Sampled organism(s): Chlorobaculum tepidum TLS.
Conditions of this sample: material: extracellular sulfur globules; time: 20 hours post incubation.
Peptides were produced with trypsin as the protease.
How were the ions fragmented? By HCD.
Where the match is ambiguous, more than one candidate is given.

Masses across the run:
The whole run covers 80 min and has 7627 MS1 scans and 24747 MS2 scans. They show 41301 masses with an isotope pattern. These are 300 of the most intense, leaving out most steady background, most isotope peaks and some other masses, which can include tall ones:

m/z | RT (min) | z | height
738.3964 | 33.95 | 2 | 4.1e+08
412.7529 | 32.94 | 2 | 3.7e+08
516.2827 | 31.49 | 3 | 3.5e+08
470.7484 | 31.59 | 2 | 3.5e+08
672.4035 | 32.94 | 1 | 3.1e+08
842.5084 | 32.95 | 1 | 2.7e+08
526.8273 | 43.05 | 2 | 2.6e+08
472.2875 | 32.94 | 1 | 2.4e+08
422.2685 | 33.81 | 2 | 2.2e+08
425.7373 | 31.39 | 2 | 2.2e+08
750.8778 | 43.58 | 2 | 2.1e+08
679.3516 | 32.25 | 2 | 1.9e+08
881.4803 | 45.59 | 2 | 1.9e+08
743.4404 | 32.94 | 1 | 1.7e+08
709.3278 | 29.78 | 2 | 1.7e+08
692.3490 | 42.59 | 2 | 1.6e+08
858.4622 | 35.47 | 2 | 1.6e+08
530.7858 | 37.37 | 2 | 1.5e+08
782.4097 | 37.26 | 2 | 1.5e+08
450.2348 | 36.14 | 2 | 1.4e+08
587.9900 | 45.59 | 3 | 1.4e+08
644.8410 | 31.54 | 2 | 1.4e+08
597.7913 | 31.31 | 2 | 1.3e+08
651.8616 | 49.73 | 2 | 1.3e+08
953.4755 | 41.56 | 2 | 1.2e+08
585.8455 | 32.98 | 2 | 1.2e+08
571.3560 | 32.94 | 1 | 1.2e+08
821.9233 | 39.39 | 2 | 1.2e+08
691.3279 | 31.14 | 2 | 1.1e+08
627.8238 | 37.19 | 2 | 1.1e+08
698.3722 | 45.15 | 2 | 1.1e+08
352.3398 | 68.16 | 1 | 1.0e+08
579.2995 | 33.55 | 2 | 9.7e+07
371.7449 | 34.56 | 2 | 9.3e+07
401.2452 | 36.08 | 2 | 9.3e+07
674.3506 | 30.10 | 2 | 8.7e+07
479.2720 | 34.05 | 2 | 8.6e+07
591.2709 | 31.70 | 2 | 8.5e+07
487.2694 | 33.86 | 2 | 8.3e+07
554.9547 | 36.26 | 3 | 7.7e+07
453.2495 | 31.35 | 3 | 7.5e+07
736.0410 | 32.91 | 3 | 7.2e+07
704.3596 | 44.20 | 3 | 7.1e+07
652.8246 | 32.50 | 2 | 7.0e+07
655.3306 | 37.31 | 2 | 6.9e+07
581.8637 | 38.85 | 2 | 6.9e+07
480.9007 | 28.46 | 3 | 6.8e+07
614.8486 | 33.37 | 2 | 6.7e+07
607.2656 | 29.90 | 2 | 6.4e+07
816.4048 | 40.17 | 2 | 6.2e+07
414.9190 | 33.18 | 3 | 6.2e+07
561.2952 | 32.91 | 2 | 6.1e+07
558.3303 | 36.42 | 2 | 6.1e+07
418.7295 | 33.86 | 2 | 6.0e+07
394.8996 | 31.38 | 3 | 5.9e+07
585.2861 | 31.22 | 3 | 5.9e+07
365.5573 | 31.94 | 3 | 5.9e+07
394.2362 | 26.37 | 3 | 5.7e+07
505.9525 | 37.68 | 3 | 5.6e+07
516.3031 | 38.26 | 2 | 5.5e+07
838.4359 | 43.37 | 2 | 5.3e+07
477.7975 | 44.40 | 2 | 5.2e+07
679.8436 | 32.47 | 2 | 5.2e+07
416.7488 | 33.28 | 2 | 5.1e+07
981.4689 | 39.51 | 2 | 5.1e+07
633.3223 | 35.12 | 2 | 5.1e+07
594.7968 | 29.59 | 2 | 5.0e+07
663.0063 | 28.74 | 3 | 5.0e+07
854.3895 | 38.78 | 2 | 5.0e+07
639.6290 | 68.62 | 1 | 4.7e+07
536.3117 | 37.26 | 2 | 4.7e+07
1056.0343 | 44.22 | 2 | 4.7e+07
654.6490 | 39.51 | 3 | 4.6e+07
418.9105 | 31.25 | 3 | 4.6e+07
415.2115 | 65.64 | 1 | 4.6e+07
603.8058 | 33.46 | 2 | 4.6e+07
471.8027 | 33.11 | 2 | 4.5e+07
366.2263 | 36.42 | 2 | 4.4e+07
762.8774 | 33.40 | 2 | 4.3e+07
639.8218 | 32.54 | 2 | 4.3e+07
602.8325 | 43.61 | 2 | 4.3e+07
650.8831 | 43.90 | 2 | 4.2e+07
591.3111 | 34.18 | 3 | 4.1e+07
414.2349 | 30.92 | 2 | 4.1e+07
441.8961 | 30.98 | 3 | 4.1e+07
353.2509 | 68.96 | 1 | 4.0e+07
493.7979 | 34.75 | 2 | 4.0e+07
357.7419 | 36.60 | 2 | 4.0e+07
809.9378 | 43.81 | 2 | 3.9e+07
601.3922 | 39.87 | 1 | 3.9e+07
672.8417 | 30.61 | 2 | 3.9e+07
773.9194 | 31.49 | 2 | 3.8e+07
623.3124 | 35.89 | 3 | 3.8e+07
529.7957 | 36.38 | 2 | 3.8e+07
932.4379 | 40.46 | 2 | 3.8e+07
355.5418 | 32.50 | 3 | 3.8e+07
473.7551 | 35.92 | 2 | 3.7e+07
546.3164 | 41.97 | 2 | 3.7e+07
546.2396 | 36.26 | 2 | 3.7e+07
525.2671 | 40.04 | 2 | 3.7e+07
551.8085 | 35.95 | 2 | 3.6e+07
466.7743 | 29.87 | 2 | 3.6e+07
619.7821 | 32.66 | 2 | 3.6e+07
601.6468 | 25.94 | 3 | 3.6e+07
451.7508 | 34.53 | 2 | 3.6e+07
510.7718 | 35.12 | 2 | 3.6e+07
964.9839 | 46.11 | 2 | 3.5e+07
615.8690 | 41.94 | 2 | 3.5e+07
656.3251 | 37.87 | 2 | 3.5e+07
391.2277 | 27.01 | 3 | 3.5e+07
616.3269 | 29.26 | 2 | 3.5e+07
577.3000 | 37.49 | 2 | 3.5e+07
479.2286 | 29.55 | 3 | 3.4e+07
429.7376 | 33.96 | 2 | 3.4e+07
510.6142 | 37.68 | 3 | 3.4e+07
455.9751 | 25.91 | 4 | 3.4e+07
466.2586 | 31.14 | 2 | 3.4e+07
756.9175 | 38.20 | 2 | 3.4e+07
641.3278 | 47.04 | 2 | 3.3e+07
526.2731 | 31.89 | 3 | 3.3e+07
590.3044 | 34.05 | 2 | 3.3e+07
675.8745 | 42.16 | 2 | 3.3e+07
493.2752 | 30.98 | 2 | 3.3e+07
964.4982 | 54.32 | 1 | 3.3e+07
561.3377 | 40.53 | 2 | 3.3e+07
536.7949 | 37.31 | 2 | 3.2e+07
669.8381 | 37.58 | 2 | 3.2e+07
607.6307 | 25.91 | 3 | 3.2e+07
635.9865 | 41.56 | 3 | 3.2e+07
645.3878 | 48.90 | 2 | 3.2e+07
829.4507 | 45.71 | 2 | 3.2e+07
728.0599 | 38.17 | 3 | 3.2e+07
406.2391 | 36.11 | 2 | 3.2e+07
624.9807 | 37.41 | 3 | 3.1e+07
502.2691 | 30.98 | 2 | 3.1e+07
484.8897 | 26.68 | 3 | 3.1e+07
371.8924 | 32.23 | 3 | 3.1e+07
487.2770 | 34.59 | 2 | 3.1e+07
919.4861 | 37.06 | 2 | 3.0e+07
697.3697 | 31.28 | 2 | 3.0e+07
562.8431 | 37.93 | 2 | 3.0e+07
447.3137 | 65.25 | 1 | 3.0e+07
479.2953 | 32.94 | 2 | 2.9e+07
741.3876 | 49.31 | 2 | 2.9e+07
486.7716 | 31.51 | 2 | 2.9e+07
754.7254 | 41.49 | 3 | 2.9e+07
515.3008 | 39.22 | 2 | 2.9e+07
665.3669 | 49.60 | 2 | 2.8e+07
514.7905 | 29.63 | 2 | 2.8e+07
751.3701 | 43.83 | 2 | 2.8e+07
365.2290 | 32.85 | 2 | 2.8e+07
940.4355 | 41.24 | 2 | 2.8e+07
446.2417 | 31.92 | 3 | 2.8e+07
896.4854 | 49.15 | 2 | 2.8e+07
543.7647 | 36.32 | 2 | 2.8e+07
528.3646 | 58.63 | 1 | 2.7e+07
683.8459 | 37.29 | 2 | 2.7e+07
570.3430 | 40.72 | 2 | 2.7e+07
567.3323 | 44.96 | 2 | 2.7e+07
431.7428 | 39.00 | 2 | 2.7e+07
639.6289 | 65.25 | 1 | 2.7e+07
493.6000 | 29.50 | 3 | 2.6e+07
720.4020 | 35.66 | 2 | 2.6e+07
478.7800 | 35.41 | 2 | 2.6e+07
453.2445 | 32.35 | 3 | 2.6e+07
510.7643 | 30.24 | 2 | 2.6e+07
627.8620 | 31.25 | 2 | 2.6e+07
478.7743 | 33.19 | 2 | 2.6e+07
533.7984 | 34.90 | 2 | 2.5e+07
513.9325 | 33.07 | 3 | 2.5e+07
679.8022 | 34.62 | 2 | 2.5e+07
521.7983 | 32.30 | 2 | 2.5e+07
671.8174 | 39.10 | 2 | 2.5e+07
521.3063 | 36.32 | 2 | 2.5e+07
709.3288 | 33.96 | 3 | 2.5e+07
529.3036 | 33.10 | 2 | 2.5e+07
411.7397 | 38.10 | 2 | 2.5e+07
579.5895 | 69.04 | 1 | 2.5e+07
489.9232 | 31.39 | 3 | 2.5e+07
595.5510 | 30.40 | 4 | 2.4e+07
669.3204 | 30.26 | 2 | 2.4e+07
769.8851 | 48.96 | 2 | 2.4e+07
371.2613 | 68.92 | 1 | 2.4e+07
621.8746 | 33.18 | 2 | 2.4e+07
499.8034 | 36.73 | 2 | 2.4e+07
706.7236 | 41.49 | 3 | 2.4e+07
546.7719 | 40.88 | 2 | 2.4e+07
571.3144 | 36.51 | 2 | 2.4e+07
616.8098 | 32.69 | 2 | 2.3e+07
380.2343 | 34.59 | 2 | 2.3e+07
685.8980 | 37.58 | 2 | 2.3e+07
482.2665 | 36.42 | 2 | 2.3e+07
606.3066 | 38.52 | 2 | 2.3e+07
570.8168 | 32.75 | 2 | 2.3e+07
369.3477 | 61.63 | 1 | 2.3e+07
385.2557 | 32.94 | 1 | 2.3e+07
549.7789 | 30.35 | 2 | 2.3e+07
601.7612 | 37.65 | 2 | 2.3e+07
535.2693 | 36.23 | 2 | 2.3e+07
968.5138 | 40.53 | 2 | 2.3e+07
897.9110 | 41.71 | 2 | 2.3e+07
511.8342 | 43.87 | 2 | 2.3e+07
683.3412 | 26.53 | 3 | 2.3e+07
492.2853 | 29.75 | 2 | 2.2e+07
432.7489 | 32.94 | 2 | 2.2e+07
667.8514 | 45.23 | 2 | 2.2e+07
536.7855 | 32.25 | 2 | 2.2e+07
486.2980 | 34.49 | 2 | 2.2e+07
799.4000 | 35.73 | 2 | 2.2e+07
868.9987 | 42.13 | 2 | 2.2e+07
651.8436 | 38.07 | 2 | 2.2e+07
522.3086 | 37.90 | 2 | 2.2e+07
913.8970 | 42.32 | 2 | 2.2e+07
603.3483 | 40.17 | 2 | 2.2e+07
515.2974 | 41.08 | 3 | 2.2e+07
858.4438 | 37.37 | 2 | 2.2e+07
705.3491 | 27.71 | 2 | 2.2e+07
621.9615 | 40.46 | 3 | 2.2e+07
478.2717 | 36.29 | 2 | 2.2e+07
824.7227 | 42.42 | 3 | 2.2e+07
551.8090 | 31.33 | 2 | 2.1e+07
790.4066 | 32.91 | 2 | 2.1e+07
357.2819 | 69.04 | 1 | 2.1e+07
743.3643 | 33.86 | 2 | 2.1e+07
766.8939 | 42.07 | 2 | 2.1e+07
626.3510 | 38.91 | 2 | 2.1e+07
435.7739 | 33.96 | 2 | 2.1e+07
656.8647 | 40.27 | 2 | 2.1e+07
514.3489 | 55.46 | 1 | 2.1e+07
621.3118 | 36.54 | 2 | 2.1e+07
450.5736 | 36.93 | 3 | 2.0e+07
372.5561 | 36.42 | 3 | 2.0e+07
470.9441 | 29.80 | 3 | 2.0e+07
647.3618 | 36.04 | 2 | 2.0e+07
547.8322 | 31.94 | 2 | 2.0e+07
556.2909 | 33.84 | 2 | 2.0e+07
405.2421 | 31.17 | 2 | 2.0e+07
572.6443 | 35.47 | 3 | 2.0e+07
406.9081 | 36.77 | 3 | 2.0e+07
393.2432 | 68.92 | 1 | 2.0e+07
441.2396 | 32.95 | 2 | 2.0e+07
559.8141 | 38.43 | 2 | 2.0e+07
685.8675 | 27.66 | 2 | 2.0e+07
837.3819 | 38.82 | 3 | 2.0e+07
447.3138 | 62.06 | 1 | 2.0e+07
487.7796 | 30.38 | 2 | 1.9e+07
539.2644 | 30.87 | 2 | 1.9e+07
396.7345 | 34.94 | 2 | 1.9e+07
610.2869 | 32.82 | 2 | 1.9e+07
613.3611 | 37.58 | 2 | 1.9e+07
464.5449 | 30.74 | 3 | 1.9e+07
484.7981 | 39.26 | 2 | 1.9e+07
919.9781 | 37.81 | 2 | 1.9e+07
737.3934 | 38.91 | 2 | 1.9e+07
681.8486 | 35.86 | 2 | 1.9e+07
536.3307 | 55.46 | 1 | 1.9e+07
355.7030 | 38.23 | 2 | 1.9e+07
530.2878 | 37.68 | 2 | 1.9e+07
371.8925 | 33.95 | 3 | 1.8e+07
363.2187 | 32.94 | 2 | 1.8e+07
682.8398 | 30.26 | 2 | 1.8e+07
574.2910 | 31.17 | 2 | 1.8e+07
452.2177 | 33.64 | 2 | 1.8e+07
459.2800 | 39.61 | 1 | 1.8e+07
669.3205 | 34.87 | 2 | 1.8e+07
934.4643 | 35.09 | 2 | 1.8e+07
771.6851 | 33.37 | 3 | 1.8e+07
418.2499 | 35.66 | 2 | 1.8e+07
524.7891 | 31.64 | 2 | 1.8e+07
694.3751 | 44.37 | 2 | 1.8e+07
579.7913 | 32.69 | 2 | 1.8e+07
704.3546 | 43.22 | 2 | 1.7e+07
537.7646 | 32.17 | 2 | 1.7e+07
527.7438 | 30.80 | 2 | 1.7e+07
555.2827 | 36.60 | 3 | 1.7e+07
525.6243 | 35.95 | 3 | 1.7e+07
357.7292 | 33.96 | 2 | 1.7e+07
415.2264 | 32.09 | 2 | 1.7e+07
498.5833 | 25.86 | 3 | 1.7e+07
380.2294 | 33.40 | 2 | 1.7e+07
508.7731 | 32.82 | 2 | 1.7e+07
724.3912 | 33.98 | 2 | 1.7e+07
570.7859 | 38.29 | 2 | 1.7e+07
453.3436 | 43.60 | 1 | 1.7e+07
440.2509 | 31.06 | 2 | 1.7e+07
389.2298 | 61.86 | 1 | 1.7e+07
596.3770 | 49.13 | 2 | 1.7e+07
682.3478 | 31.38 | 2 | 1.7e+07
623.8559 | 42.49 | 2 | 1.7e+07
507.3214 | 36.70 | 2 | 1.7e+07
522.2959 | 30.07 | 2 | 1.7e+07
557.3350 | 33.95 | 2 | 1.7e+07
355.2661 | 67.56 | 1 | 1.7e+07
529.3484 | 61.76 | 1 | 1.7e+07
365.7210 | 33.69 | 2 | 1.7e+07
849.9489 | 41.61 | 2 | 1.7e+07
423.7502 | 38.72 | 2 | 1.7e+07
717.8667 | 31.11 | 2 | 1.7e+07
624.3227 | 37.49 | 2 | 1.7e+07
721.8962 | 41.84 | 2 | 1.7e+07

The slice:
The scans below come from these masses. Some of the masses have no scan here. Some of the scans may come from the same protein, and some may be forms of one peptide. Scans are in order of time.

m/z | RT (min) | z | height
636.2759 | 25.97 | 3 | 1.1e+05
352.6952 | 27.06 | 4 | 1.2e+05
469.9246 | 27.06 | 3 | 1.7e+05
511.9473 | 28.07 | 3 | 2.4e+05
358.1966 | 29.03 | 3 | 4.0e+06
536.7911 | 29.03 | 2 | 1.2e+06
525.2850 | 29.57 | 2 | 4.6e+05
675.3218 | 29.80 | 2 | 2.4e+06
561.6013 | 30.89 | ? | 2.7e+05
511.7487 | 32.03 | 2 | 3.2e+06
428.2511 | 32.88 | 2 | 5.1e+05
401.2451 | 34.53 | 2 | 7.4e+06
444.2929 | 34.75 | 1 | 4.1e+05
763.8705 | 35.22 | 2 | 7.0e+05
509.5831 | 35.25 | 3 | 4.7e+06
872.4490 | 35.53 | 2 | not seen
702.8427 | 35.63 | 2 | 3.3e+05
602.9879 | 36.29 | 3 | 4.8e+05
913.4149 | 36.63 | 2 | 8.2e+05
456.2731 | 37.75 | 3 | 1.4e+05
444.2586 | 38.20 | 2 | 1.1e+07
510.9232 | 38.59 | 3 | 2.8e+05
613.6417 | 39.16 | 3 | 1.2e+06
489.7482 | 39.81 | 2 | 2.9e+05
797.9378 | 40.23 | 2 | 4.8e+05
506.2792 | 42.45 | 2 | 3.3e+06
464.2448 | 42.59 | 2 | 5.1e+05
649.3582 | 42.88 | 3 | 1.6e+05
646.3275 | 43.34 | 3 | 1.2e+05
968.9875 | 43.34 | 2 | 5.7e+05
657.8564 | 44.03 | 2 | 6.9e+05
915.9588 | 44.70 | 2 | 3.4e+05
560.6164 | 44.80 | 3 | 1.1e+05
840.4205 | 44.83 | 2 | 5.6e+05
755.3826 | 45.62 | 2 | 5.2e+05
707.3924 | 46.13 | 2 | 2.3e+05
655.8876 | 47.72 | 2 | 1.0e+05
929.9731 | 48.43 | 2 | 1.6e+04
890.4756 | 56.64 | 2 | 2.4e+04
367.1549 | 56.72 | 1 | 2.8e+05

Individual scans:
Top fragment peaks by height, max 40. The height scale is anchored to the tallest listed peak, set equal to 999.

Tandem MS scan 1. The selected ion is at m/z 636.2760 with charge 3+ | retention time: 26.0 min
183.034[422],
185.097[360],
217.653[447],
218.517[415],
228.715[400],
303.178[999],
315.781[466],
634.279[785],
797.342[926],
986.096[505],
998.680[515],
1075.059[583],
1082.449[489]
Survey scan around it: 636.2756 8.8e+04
Best match: AKTPTDGM(+15.99)EYYSEDQR
P(correct): 0.60
Also possible: other (confidence 0.40)
Fragment annotation: y2 (303.178), y5 (634.279), y6 (797.342)

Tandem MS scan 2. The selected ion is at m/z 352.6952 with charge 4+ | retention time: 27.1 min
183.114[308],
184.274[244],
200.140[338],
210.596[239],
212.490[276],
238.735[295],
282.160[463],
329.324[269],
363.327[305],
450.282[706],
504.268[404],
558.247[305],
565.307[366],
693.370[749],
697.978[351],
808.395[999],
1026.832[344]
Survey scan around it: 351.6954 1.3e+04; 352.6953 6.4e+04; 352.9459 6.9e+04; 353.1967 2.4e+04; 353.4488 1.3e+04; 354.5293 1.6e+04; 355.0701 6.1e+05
Best match: VTSIAKDQDKFR
P(correct): 0.90
Also possible: none
Fragment annotation: y3 (450.282), y4 (565.307), y5 (693.370), y6 (808.395), y8^2 (504.268), b2-18 (183.114), int. AK (200.140)

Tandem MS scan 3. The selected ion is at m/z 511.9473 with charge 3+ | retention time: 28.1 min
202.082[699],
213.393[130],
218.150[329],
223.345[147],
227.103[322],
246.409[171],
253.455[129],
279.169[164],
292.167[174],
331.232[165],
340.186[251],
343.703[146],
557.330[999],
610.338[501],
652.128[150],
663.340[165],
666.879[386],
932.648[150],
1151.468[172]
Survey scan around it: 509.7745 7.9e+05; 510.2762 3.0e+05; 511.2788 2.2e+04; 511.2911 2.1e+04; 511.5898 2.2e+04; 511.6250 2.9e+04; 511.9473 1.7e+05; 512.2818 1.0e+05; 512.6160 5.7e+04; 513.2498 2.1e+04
Best match: no peptide assigned

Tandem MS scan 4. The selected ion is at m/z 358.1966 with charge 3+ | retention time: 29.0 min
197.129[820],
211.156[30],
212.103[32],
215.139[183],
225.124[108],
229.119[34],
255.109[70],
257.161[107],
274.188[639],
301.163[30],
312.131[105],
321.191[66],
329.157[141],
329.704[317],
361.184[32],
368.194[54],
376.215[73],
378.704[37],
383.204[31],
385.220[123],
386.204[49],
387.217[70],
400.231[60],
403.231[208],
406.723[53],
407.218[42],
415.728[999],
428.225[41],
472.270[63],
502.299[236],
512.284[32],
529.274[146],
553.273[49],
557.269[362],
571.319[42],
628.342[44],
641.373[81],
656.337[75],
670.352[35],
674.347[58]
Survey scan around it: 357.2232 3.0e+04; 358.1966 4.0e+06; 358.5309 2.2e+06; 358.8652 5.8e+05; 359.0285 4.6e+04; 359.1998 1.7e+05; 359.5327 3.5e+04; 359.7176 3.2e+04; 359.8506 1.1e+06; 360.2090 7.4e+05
Best match: ELGDRVEVR
P(correct): 0.99
Also possible: none
Fragment annotation: y2 (274.188), y3 (403.231), y4 (502.299), y5^2 (329.704), y6^2 (387.217), y7^2 (415.728), y8^2 (472.270), b6 (670.352), y2-17 (257.161), y3-18 (385.220), y3-17 (386.204), y5-17 (641.373), y5-17^2 (321.191), y6-17^2 (378.704), y7-18^2 (406.723), y7-17^2 (407.218), b2-18 (225.124), b5-18 (553.273), a2 (215.139), int. VE (229.119), int. GDR (329.157), int. GDRV (428.225)

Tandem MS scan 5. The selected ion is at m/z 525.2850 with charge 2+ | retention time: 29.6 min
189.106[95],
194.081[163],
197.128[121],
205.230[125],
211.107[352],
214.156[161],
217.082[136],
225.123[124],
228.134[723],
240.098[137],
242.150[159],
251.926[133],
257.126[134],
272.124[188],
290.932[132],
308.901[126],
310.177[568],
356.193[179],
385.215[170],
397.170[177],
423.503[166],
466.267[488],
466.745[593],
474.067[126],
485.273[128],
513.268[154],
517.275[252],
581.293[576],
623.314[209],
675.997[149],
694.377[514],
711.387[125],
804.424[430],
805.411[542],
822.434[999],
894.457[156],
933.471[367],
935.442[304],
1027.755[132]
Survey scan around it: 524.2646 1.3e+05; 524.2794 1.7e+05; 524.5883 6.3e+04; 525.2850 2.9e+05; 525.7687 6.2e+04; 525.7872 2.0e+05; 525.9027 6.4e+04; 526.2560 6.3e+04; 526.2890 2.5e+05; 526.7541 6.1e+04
Best match: unknown

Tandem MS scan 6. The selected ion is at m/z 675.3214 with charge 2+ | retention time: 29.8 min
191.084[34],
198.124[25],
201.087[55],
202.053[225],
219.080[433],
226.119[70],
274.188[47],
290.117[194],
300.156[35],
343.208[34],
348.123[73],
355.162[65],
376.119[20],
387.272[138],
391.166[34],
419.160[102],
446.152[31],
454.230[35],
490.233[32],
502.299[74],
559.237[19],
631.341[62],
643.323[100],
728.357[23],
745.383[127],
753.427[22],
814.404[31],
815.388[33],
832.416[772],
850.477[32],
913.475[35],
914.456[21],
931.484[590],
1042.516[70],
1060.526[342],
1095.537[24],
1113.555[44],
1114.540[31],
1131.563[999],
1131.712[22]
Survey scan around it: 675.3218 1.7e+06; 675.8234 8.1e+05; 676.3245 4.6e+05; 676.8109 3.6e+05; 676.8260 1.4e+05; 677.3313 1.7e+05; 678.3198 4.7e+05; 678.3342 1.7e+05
Best match: AM(+15.99)AEVSNEDIVR
P(correct): 0.99
Also possible: none
Fragment annotation: y2 (274.188), y3 (387.272), y4 (502.299), y5 (631.341), y6 (745.383), y7 (832.416), y8 (931.484), y9 (1060.526), y10 (1131.563), b2 (219.080), b3 (290.117), b4 (419.160), y6-17 (728.357), y7-18 (814.404), y7-17 (815.388), y8-18 (913.475), y8-17 (914.456), y9-18 (1042.516), y10-18 (1113.555), y10-17 (1114.540), b3-64 (226.119), b4-64 (355.162), b5-64 (454.230), a2 (191.084), a4 (391.166), p-64^2 (643.323), int. AE (201.087), int. AEV (300.156), int. M(+15.99)AE (348.123), int. SNED (446.152)

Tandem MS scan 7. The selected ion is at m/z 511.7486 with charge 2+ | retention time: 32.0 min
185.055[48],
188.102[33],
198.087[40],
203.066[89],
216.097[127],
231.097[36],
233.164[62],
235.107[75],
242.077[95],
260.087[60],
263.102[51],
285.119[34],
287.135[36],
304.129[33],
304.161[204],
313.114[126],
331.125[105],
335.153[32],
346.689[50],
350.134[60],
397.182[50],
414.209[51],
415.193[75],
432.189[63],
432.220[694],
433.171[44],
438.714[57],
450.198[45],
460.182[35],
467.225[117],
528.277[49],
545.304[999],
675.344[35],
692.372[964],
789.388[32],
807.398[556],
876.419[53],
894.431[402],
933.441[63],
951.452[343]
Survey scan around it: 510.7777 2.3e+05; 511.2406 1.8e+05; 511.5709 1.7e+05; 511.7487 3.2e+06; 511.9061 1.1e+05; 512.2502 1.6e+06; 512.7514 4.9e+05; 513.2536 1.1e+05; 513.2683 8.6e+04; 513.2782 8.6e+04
Best match: AGSDFLQER
P(correct): 0.99
Also possible: none
Fragment annotation: y2 (304.161), y3 (432.220), y4 (545.304), y5 (692.372), y5^2 (346.689), y6 (807.398), y7 (894.431), y8 (951.452), b3 (216.097), b4 (331.125), y2-17 (287.135), y3-18 (414.209), y3-17 (415.193), y4-17 (528.277), y5-17 (675.344), y6-18 (789.388), y7-18 (876.419), y7-18^2 (438.714), y8-18 (933.441), y8-18^2 (467.225), b3-18 (198.087), b4-18 (313.114), b5-18 (460.182), a3 (188.102), int. SD-18 (185.055), int. SD (203.066), int. DF-28 (235.107), int. GSD-18 (242.077), int. GSD (260.087), int. DF (263.102), int. SDF (350.134)

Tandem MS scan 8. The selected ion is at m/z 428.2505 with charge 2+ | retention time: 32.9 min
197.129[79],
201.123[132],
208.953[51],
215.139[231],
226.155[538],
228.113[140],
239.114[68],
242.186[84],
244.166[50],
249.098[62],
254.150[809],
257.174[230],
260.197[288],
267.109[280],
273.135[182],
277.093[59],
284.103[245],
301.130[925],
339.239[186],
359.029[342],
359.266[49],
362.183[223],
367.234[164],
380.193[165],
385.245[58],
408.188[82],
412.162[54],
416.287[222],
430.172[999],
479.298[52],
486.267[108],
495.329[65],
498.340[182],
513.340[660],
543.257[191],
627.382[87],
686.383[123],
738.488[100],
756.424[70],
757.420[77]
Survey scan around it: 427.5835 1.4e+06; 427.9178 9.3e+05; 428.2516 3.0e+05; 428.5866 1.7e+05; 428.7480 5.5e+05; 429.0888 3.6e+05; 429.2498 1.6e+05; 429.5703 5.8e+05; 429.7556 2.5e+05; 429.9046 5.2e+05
Best match: VEEPLIR
P(correct): 0.90
Also possible: none
Fragment annotation: y4 (498.340), y5 (627.382), y6 (756.424), a2 (201.123)
Probable second peptide in the scan: YHEIPKPGVLK (3+, m/z 427.58): y2 (260.197), b2 (301.130), y3 (359.266), y4 (416.287), b3 (430.172), y5 (513.340), b4 (543.257), y7 (738.488)

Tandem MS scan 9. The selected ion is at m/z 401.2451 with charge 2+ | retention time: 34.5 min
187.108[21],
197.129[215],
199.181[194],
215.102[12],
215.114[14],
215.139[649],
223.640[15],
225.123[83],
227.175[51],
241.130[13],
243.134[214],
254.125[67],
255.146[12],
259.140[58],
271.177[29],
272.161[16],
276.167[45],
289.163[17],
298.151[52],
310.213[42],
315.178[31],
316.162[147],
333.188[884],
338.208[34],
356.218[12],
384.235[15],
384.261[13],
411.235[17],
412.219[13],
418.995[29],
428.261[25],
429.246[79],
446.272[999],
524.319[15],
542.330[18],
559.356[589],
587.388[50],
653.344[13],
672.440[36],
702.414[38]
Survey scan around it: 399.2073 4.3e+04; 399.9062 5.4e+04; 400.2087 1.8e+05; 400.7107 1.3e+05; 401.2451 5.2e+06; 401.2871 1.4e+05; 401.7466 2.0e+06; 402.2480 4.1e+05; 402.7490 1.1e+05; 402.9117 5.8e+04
Best match: ELIIGTR
P(correct): 0.99
Also possible: none
Fragment annotation: y2 (276.167), y3 (333.188), y4 (446.272), y4^2 (223.640), y5 (559.356), y6 (672.440), b2 (243.134), b3 (356.218), y2-17 (259.140), y3-18 (315.178), y3-17 (316.162), y4-18 (428.261), y4-17 (429.246), y5-17 (542.330), y5-18^2 (271.177), b2-18 (225.123), b3-18 (338.208), a2 (215.139), int. LI-28 (199.181), int. LI (227.175), int. IGT (272.161)

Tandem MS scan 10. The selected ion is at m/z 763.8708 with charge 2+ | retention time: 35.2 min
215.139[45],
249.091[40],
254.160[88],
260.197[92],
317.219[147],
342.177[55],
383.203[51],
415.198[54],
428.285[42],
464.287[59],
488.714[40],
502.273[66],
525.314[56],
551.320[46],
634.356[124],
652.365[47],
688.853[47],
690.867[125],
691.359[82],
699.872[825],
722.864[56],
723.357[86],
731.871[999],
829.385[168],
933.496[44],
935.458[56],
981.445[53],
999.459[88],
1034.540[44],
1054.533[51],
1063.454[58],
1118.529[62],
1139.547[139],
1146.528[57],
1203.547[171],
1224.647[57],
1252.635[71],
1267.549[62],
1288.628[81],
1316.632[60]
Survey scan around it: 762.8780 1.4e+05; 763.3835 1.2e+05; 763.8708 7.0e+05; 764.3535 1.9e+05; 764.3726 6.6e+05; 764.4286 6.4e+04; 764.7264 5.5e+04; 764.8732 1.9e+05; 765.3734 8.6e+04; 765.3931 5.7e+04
Best match: RPEM(+15.99)IADM(+15.99)SFGLK
P(correct): 0.99
Also possible: none
Fragment annotation: y2 (260.197), y3 (317.219), y4 (464.287), y5 (551.320), b2 (254.160), b3 (383.203), b7 (829.385), b7^2 (415.198), b8^2 (488.714), b9 (1063.454), b11 (1267.549), y6-64 (634.356), b9-64 (999.459), b10-64 (1146.528), b11-64 (1203.547), b12-64 (1316.632), p-64^2 (731.871)

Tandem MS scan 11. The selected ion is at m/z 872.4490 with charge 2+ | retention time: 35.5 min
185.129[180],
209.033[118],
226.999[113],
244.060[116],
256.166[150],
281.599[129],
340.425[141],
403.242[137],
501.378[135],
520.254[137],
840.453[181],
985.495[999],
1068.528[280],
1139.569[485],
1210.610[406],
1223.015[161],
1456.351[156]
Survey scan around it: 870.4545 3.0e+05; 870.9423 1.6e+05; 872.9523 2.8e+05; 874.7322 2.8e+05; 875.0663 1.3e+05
Best match: LAATLAAM(+15.99)PETTPVADR
P(correct): 0.60
Also possible: other (confidence 0.40)
Fragment annotation: b2 (185.129), b3 (256.166), b10 (985.495), y11-64 (1139.569), y12-64 (1210.610), b11-18 (1068.528), p-64^2 (840.453)

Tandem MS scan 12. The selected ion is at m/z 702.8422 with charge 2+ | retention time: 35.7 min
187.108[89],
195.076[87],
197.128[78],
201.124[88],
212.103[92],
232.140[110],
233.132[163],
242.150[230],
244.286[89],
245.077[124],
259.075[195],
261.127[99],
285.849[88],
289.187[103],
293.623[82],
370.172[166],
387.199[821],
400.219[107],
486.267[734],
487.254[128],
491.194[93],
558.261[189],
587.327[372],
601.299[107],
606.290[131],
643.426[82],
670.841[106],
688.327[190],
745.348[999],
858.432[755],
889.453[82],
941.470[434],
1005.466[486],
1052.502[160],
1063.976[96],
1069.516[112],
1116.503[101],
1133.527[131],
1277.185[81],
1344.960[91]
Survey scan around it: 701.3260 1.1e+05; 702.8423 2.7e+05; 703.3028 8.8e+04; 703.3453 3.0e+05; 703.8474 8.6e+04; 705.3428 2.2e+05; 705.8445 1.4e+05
Best match: SALQM(+15.99)LGSDVPDR
P(correct): 0.99
Also possible: none
Fragment annotation: y3 (387.199), y4 (486.267), y5 (601.299), y6 (688.327), y7 (745.348), y8 (858.432), y9 (1005.466), y10 (1133.527), b4 (400.219), y3-17 (370.172), y9-64 (941.470), y10-17 (1116.503), y10-18^2 (558.261), p-64^2 (670.841), int. VP (197.128), int. M(+15.99)L-28 (233.132), int. LQ (242.150), int. M(+15.99)L (261.127)

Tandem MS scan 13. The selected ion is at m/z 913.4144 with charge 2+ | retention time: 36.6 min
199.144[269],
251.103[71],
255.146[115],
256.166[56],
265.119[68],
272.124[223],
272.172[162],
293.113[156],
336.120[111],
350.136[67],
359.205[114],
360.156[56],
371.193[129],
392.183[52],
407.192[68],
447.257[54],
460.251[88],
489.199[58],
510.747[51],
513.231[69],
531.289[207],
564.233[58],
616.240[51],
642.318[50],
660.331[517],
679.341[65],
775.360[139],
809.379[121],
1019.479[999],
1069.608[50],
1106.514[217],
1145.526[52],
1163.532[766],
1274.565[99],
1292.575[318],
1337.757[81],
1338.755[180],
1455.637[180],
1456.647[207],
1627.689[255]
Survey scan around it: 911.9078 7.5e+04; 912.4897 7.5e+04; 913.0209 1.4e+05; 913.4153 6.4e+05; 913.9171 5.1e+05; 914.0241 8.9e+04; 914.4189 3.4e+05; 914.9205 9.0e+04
Best match: VVGDYEGSPFDEATSPR
P(correct): 0.99
Also possible: none
Fragment annotation: y2 (272.172), y3 (359.205), y4 (460.251), y5 (531.289), y6 (660.331), y7 (775.360), y9 (1019.479), y10 (1106.514), y11 (1163.532), y12 (1292.575), y13 (1455.637), y15 (1627.689), b2 (199.144), b3 (256.166), b4 (371.193), y2-17 (255.146), y6-18 (642.318), y11-18 (1145.526), y12-18 (1274.565), int. YE-28 (265.119), int. VGD (272.124), int. YE (293.113), int. GDY (336.120), int. YEG (350.136), int. PFD (360.156), int. PFDE (489.199), y13 iso1 (1456.647)

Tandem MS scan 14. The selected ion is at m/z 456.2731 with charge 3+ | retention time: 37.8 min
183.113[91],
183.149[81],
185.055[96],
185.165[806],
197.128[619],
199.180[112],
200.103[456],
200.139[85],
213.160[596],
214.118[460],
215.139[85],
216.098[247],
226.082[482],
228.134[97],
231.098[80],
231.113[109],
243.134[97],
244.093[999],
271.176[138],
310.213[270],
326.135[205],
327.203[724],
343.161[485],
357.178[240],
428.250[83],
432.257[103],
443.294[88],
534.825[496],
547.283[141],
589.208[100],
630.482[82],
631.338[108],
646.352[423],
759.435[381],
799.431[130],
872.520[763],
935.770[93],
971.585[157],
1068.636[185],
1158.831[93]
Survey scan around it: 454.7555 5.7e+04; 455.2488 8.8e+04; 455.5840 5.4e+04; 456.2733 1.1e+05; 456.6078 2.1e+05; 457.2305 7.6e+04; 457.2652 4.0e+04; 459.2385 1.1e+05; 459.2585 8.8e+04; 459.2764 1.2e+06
Best match: AGAVPVLIVDREK
P(correct): 0.99
Also possible: none
Fragment annotation: y3 (432.257), y4 (547.283), y5 (646.352), y6 (759.435), y7 (872.520), y8 (971.585), y9 (1068.636), y9^2 (534.825), b3 (200.103), y7-17^2 (428.250), int. GAV (228.134), int. PVL (310.213)

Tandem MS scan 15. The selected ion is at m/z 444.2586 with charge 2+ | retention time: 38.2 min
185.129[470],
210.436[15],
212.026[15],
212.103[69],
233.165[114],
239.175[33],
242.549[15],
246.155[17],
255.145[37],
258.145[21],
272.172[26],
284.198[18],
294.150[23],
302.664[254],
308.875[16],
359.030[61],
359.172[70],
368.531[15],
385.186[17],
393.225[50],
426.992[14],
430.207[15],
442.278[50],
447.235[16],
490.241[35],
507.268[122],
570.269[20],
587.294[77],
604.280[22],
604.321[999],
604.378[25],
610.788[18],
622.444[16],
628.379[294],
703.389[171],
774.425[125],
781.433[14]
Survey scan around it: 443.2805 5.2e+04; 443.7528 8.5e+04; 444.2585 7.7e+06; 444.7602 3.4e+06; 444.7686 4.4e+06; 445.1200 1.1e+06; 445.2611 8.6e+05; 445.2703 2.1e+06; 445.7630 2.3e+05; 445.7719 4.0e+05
Best match: LAVPNFAR
P(correct): 0.99
Also possible: none
Fragment annotation: y2 (246.155), y3 (393.225), y4 (507.268), y5 (604.321), y5^2 (302.664), y6 (703.389), y7 (774.425), b2 (185.129), b3 (284.198), y4-17 (490.241), y5-17 (587.294), y5-17^2 (294.150), int. PN (212.103), int. PNF (359.172), int. PNFA (430.207)

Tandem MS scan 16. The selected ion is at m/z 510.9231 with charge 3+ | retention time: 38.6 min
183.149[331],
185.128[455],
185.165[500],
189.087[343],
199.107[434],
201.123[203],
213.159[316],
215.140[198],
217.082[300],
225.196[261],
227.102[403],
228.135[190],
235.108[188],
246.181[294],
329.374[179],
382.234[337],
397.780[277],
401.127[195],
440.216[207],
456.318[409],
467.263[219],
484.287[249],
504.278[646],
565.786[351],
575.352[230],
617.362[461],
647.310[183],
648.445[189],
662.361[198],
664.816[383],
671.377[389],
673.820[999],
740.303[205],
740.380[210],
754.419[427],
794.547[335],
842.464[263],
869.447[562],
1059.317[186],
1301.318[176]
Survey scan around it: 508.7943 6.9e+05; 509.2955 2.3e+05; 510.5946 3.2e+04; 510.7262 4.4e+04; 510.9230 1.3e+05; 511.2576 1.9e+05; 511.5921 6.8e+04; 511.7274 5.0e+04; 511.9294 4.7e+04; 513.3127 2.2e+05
Best match: ALSENFDHLTLDR
P(correct): 0.99
Also possible: none
Fragment annotation: y4 (504.278), y5 (617.362), y6 (754.419), y7 (869.447), y9^2 (565.786), y11^2 (673.820), b2 (185.128), y11-18^2 (664.816)

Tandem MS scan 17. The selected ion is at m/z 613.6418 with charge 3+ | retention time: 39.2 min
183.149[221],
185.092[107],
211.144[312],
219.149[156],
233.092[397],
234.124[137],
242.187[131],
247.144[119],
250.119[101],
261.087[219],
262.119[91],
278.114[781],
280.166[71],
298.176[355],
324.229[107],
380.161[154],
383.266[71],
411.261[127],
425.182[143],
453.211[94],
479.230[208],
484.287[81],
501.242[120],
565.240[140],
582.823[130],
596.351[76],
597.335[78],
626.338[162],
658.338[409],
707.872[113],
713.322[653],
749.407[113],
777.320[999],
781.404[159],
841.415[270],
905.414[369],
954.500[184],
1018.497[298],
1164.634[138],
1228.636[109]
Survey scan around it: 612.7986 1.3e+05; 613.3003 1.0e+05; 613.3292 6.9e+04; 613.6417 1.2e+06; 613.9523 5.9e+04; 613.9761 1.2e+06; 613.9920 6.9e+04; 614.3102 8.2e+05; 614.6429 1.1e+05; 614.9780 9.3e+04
Best match: YNFVSPIIKPDNM(+15.99)ER
P(correct): 0.99
Also possible: none
Fragment annotation: y4 (565.240), y6 (777.320), y7 (905.414), y7^2 (453.211), y8 (1018.497), y10 (1228.636), y11^2 (658.338), y12^2 (707.872), y13^2 (781.404), b2 (278.114), b3 (425.182), y6-64 (713.322), y6-18^2 (380.161), y7-64 (841.415), y8-64 (954.500), y8-17^2 (501.242), y10-64 (1164.634), y11-64^2 (626.338), y13-64^2 (749.407), b2-17 (261.087), a2 (250.119), int. PI-28 (183.149), int. SP (185.092), int. PI (211.144), int. FV-28 (219.149), int. NF-28 (234.124), int. IK (242.187), int. FV (247.144), int. NF (262.119), int. SPI-18 (280.166), int. SPI (298.176), int. PII (324.229), int. SPII (411.261)

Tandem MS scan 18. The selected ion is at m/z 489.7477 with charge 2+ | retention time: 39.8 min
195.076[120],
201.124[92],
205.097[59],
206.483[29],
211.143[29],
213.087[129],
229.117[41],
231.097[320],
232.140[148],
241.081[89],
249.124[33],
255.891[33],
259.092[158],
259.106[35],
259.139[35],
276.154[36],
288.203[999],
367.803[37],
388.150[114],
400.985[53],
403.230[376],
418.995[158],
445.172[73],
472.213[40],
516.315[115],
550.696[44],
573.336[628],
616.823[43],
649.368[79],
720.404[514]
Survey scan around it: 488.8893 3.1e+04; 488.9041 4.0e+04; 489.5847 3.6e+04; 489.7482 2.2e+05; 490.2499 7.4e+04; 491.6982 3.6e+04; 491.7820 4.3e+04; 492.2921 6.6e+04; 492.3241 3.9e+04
Best match: EEFGIDLR
P(correct): 0.99
Also possible: none
Fragment annotation: y2 (288.203), y3 (403.230), y4 (516.315), y5 (573.336), y6 (720.404), b2 (259.092), b2-18 (241.081), b3-18 (388.150), b4-18 (445.172), a2 (231.097), int. ID-28 (201.124), int. FG (205.097), int. ID (229.117)

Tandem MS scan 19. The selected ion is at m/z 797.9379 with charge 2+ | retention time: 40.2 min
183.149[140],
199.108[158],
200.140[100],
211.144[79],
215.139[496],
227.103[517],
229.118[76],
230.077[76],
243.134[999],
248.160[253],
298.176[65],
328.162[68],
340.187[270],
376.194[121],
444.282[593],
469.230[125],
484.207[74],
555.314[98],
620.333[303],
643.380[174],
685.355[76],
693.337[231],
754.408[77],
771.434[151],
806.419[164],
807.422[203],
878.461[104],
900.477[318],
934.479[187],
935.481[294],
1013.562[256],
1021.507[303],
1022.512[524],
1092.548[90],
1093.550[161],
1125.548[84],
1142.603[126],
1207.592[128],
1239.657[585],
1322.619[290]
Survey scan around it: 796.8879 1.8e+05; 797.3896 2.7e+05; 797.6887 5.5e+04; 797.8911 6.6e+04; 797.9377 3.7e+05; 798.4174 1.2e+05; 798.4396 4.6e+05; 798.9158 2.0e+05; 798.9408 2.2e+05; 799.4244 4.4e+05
Best match: IELPEIEQAQPVTK
P(correct): 0.99
Also possible: none
Fragment annotation: y2 (248.160), y4 (444.282), y6 (643.380), y7 (771.434), y8 (900.477), y9 (1013.562), y10 (1142.603), y11 (1239.657), y11^2 (620.333), b2 (243.134), y5-17 (555.314), y7-17 (754.408), b8-18 (934.479), a2 (215.139), int. LP-28 (183.149), int. PE-28 (199.108), int. LP (211.144), int. PE (227.103), int. PVT (298.176), int. QAQ (328.162), int. ELP (340.187), int. ELPE (469.230)

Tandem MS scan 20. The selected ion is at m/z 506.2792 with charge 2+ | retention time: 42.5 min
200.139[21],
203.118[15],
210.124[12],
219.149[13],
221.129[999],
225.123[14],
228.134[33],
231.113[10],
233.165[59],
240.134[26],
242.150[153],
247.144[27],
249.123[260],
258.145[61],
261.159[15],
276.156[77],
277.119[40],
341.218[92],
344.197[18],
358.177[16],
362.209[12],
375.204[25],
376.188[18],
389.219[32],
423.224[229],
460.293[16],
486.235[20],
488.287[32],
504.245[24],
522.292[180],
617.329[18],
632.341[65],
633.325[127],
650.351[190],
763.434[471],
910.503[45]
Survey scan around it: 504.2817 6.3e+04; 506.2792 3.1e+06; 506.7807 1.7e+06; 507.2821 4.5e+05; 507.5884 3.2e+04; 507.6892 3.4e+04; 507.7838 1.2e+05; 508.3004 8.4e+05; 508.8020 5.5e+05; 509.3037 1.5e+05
Best match: TFIQVFEK
P(correct): 0.99
Also possible: none
Fragment annotation: y2 (276.156), y3 (423.224), y4 (522.292), y5 (650.351), y6 (763.434), y7 (910.503), b2 (249.123), b3 (362.209), y2-18 (258.145), y5-18 (632.341), y5-17 (633.325), b2-18 (231.113), b3-18 (344.197), a2 (221.129), int. QV-28 (200.139), int. VF-28 (219.149), int. QV (228.134), int. FI-28 (233.165), int. IQ (242.150), int. VF (247.144), int. FI (261.159), int. FE (277.119), int. IQV (341.218), int. VFE-18 (358.177), int. QVF (375.204), int. VFE (376.188), int. FIQ (389.219), int. FIQV (488.287), int. QVFE (504.245)

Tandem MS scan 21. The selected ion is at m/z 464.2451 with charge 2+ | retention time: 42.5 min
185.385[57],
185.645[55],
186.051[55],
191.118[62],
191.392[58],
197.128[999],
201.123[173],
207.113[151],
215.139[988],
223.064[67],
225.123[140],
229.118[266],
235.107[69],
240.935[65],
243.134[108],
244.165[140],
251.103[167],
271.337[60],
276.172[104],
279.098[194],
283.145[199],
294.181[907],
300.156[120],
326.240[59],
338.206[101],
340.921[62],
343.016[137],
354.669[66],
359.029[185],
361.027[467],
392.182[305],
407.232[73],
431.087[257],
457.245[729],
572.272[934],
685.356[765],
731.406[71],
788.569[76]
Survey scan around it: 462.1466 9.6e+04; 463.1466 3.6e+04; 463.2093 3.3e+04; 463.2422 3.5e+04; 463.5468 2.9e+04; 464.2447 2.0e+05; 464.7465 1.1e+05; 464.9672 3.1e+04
Best match: EILDYFK
P(correct): 0.99
Also possible: none
Fragment annotation: y2 (294.181), y3 (457.245), y4 (572.272), y5 (685.356), b2 (243.134), y2-18 (276.172), b2-18 (225.123), b3-18 (338.206), a2 (215.139), int. LD-28 (201.123), int. LD (229.118), int. DY-28 (251.103), int. DY (279.098), int. LDY (392.182)

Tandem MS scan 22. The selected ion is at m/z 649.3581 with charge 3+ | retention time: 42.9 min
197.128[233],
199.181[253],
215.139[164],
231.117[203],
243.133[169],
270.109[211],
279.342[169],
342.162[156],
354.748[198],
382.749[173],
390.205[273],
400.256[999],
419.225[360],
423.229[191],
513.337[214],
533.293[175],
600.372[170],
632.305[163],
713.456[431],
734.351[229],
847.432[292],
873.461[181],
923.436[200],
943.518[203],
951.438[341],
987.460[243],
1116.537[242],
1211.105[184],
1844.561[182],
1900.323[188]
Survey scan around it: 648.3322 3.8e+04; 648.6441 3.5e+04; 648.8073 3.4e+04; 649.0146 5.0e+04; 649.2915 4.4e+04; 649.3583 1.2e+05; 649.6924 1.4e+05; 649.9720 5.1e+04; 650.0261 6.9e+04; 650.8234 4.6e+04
Best match: LAHEPDAIGETVISIPVGK
P(correct): 0.90
Also possible: none
Fragment annotation: y4 (400.256), y5 (513.337), y6 (600.372), y7 (713.456), b7 (734.351), b8 (847.432), b11-18 (1116.537)

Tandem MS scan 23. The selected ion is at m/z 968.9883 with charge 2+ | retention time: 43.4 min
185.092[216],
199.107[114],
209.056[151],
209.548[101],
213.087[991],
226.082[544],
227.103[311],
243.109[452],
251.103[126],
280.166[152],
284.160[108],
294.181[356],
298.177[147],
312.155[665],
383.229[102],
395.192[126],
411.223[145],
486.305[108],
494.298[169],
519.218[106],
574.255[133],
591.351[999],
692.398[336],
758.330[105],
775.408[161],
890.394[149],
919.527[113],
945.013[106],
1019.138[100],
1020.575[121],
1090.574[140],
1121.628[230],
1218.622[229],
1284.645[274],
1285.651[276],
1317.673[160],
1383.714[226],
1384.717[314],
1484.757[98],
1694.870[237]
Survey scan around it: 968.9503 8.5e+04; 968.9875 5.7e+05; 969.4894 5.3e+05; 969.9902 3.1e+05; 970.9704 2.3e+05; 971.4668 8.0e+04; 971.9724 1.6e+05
Best match: NQPDVVM(+31.99)TTNITPSIFK
P(correct): 0.90
Also possible: none
Fragment annotation: y2 (294.181), y4 (494.298), y5 (591.351), y6 (692.398), y8 (919.527), y9 (1020.575), y10 (1121.628), y11 (1284.645), y12 (1383.714), y15 (1694.870), b2 (243.109), b2-17 (226.082), int. PS (185.092), int. TP (199.107), int. PD (213.087), int. PSI-18 (280.166), int. PSI (298.177), int. PDV (312.155), int. PDVV (411.223), int. PDVVM(+31.99) (574.255), y11 iso1 (1285.651), y12 iso1 (1384.717)

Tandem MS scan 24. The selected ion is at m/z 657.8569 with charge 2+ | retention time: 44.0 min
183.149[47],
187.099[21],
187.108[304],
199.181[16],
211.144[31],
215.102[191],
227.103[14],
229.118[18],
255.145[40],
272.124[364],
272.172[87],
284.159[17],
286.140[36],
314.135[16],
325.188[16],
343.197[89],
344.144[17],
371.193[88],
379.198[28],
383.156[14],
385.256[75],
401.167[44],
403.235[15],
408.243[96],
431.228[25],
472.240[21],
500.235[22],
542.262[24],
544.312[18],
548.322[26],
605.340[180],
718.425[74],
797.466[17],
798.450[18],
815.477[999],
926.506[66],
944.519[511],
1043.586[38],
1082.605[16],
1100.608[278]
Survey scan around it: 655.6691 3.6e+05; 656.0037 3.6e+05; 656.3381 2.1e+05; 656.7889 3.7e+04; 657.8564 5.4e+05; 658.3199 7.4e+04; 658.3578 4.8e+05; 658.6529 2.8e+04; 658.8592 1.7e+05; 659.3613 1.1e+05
Best match: DVGVEPLGYLPR
P(correct): 0.99
Also possible: none
Fragment annotation: y2 (272.172), y3 (385.256), y4 (548.322), y5 (605.340), y6 (718.425), y7 (815.477), y7^2 (408.243), y8 (944.519), y9 (1043.586), y10 (1100.608), b2 (215.102), b3 (272.124), b4 (371.193), b5 (500.235), y2-17 (255.145), y7-17 (798.450), y8-18 (926.506), y10-18 (1082.605), a2 (187.108), a4 (343.197), a5 (472.240), int. PL-28 (183.149), int. PL (211.144), int. EP (227.103), int. VE (229.118), int. GVE (286.140), int. PLGY (431.228), int. PLGYL (544.312)

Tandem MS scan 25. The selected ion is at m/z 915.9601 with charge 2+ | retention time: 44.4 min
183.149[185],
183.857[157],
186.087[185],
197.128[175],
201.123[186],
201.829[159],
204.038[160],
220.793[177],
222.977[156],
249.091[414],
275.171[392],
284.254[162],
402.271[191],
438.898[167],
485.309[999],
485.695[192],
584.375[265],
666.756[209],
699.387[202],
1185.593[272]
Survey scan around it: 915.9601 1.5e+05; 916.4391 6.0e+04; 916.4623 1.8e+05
Best match: M(+15.99)TVNALSFYGM(+15.99)VPIAGK
P(correct): 0.90
Also possible: none
Fragment annotation: y3 (275.171), y5 (485.309), y6 (584.375), y11 (1185.593), b2 (249.091), int. NA (186.087), int. VP (197.128), int. TV (201.123)

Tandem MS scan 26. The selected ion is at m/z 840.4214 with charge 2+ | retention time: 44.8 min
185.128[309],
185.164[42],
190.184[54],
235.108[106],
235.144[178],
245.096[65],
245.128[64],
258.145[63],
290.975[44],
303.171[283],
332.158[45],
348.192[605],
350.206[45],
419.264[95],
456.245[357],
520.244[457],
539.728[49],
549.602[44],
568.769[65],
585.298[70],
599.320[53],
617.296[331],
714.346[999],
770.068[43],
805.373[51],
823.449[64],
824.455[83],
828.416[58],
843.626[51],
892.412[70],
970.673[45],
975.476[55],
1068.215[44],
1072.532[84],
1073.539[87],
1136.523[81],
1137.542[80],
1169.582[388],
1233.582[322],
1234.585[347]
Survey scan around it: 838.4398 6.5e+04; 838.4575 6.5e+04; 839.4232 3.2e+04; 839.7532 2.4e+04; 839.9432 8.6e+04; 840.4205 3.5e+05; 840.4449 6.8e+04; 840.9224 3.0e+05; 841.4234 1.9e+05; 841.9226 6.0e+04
Best match: IAYVPPFSGLDPM(+15.99)EK
P(correct): 0.99
Also possible: none
Fragment annotation: y4 (520.244), y7 (805.373), y8 (892.412), y10 (1136.523), y10^2 (568.769), y11 (1233.582), y11^2 (617.296), b2 (185.128), b3 (348.192), y2-18 (258.145), y4-64 (456.245), y9-64 (975.476), y10-64 (1072.532), y11-64 (1169.582), y11-64^2 (585.298), int. PFS (332.158), int. PPFSGL (599.320), y10-64 iso1 (1073.539), y11 iso1 (1234.585)

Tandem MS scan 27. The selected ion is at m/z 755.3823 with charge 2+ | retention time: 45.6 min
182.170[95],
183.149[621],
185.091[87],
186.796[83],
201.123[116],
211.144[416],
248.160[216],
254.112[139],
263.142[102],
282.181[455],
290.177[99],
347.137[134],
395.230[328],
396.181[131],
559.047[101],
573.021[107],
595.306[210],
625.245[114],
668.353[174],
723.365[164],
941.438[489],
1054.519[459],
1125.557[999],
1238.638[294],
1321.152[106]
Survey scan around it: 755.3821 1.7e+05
Best match: SSPLALW(+31.99)QAEFTK
P(correct): 0.90
Also possible: none
Fragment annotation: y2 (248.160), y3 (395.230), y5 (595.306), y6 (723.365), y7 (941.438), y8 (1054.519), y9 (1125.557), y10 (1238.638), y11^2 (668.353), b3-18 (254.112), int. PL-28 (183.149), int. SP (185.091), int. PL (211.144), int. PLA (282.181), int. W(+31.99)Q (347.137)

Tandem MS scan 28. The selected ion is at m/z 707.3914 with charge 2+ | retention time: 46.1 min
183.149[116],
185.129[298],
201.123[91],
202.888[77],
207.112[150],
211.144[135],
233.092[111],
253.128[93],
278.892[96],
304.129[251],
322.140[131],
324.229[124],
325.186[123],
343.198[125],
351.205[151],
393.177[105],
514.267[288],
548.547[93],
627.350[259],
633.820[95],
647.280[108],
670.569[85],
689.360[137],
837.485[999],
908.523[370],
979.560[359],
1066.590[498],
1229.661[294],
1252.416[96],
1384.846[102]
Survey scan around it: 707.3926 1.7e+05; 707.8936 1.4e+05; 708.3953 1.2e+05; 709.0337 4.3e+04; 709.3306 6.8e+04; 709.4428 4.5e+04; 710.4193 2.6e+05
Best match: IAYSAAPILYGFK
P(correct): 0.99
Also possible: none
Fragment annotation: y3 (351.205), y4 (514.267), y5 (627.350), y7 (837.485), y8 (908.523), y9 (979.560), y10 (1066.590), y11 (1229.661), b2 (185.129), int. PI-28 (183.149), int. PI (211.144), int. AYS-18 (304.129), int. AYS (322.140), int. PIL (324.229), int. AYSA (393.177)

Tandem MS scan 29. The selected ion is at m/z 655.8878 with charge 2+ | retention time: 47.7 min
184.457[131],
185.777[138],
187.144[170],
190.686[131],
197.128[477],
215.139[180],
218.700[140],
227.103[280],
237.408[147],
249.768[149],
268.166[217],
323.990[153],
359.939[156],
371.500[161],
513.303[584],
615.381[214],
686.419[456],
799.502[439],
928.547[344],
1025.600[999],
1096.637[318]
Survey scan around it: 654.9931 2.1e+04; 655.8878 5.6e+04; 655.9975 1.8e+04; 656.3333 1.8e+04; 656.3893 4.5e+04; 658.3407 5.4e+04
Best match: ITAPELAEVLVR
P(correct): 0.99
Also possible: none
Fragment annotation: y5 (615.381), y6 (686.419), y7 (799.502), y8 (928.547), y9 (1025.600), y9^2 (513.303), y10 (1096.637), b2 (215.139), b2-18 (197.128), b3-18 (268.166), a2 (187.144), int. PE (227.103)

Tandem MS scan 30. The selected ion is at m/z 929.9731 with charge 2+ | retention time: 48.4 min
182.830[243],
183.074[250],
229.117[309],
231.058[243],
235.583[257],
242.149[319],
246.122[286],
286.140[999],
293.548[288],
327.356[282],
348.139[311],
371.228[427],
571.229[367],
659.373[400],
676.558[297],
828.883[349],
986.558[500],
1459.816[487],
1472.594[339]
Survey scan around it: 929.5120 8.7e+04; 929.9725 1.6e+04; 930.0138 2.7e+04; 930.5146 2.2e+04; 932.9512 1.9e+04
Best match: not identified

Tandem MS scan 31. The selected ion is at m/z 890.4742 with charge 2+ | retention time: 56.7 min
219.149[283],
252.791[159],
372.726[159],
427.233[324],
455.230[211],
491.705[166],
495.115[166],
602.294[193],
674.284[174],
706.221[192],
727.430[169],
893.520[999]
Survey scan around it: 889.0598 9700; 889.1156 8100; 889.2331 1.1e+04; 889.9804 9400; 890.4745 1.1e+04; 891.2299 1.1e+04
Best match: (-17.03)-QPFVFDGIPSPPLVAGR
P(correct): 0.60
Also possible: other (confidence 0.40)
Fragment annotation: y9 (893.520), b4 (455.230), b5 (602.294), a4 (427.233)

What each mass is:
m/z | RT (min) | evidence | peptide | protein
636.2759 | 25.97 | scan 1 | AKTPTDGM(+15.99)EYYSEDQR (uncertain) | DUF3570 domain-containing protein (Q8KDH7), if the peptide is right
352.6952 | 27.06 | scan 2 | VTSIAKDQDKFR | Amine oxidase domain-containing protein (Q8KCQ6)
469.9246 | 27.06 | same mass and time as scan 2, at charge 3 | VTSIAKDQDKFR | Amine oxidase domain-containing protein (Q8KCQ6)
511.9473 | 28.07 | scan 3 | no label | -
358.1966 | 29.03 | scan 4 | ELGDRVEVR | bchE
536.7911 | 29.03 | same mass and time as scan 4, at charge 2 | ELGDRVEVR | bchE
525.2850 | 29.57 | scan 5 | no label | -
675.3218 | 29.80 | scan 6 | AM(+15.99)AEVSNEDIVR | ATPase AAA-type core domain-containing protein (Q8KDQ2)
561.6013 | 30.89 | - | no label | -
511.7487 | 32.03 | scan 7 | AGSDFLQER | Amine oxidase domain-containing protein (Q8KCQ6)
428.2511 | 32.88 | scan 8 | VEEPLIR | Transcriptional regulator, NusG/RfaH family (Q8KER2)
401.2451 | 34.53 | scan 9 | ELIIGTR | hemC
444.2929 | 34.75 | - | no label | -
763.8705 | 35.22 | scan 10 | RPEM(+15.99)IADM(+15.99)SFGLK | bchE
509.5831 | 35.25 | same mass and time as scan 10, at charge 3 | RPEM(+15.99)IADM(+15.99)SFGLK | bchE
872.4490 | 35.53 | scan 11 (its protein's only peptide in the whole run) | LAATLAAM(+15.99)PETTPVADR (uncertain) | DUF123 domain-containing protein (Q8KFW9), if the peptide is right (rests on one peptide)
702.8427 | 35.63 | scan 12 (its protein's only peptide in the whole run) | SALQM(+15.99)LGSDVPDR | Oxidoreductase, short chain dehydrogenase/reductase family (Q8KDB1) (rests on one peptide)
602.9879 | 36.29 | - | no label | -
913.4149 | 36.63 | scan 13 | VVGDYEGSPFDEATSPR | Methyltransferase, putative (Q8KDK7)
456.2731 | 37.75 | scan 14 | AGAVPVLIVDREK | mobBA
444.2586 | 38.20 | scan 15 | LAVPNFAR | bchE
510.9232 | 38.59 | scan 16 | ALSENFDHLTLDR | Amine oxidase domain-containing protein (Q8KCQ6)
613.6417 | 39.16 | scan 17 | YNFVSPIIKPDNM(+15.99)ER | bchE
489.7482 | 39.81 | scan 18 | EEFGIDLR | ATPase AAA-type core domain-containing protein (Q8KDQ2)
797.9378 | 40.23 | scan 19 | IELPEIEQAQPVTK | cbiA-1
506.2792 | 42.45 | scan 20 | TFIQVFEK | guaA
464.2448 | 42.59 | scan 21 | EILDYFK | ATPase AAA-type core domain-containing protein (Q8KDQ2)
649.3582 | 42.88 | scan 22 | LAHEPDAIGETVISIPVGK | Transcriptional regulator, NusG/RfaH family (Q8KER2)
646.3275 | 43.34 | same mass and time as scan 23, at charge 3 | NQPDVVM(+31.99)TTNITPSIFK | bchE
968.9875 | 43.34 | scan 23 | NQPDVVM(+31.99)TTNITPSIFK | bchE
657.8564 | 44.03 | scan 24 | DVGVEPLGYLPR | cbiA-1
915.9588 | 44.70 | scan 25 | M(+15.99)TVNALSFYGM(+15.99)VPIAGK | DUF3570 domain-containing protein (Q8KDH7)
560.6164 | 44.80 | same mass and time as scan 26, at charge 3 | IAYVPPFSGLDPM(+15.99)EK | ATPase AAA-type core domain-containing protein (Q8KDQ2)
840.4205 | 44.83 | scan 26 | IAYVPPFSGLDPM(+15.99)EK | ATPase AAA-type core domain-containing protein (Q8KDQ2)
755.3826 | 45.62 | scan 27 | SSPLALW(+31.99)QAEFTK | hemC
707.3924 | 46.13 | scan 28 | IAYSAAPILYGFK | cbiA-1
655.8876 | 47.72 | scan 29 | ITAPELAEVLVR | recB
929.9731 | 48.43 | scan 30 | no label | -
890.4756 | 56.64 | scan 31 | (-17.03)-QPFVFDGIPSPPLVAGR (uncertain) | recB, if the peptide is right
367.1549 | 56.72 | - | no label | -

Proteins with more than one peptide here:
- Scans 2, 7 and 16: 3 peptides of Amine oxidase domain-containing protein (CT1357, Q8KCQ6). These scans cover residues 39-47, 142-154 and 228-239 of its 437 residues.
- Scans 4, 10, 15, 17 and 23: 5 peptides of Magnesium-protoporphyrin IX monomethyl ester oxidative cyclase, 66 kDa subunit (bchE, H2VFK1). These scans cover residues 63-79, 196-203, 387-395, 400-414 and 502-514 of its 546 residues.
- Scans 6, 18, 21 and 26: 4 peptides of ATPase AAA-type core domain-containing protein (CT0993, Q8KDQ2). These scans cover residues 120-127, 155-169, 288-294 and 342-353 of its 585 residues.
- Scans 8 and 22: 2 peptides of Transcriptional regulator, NusG/RfaH family (CT0622, Q8KER2). These scans cover residues 53-59 and 105-123 of its 200 residues.
- Scans 9 and 27: 2 peptides of Porphobilinogen deaminase (hemC, Q8KCJ4). These scans cover residues 4-23 of its 312 residues.
- Scans 19, 24 and 28: 3 peptides of Cobyrinate a,c-diamide synthase (cbiA-1, Q8KDW5). These scans cover residues 144-156, 187-198 and 245-258 of its 459 residues.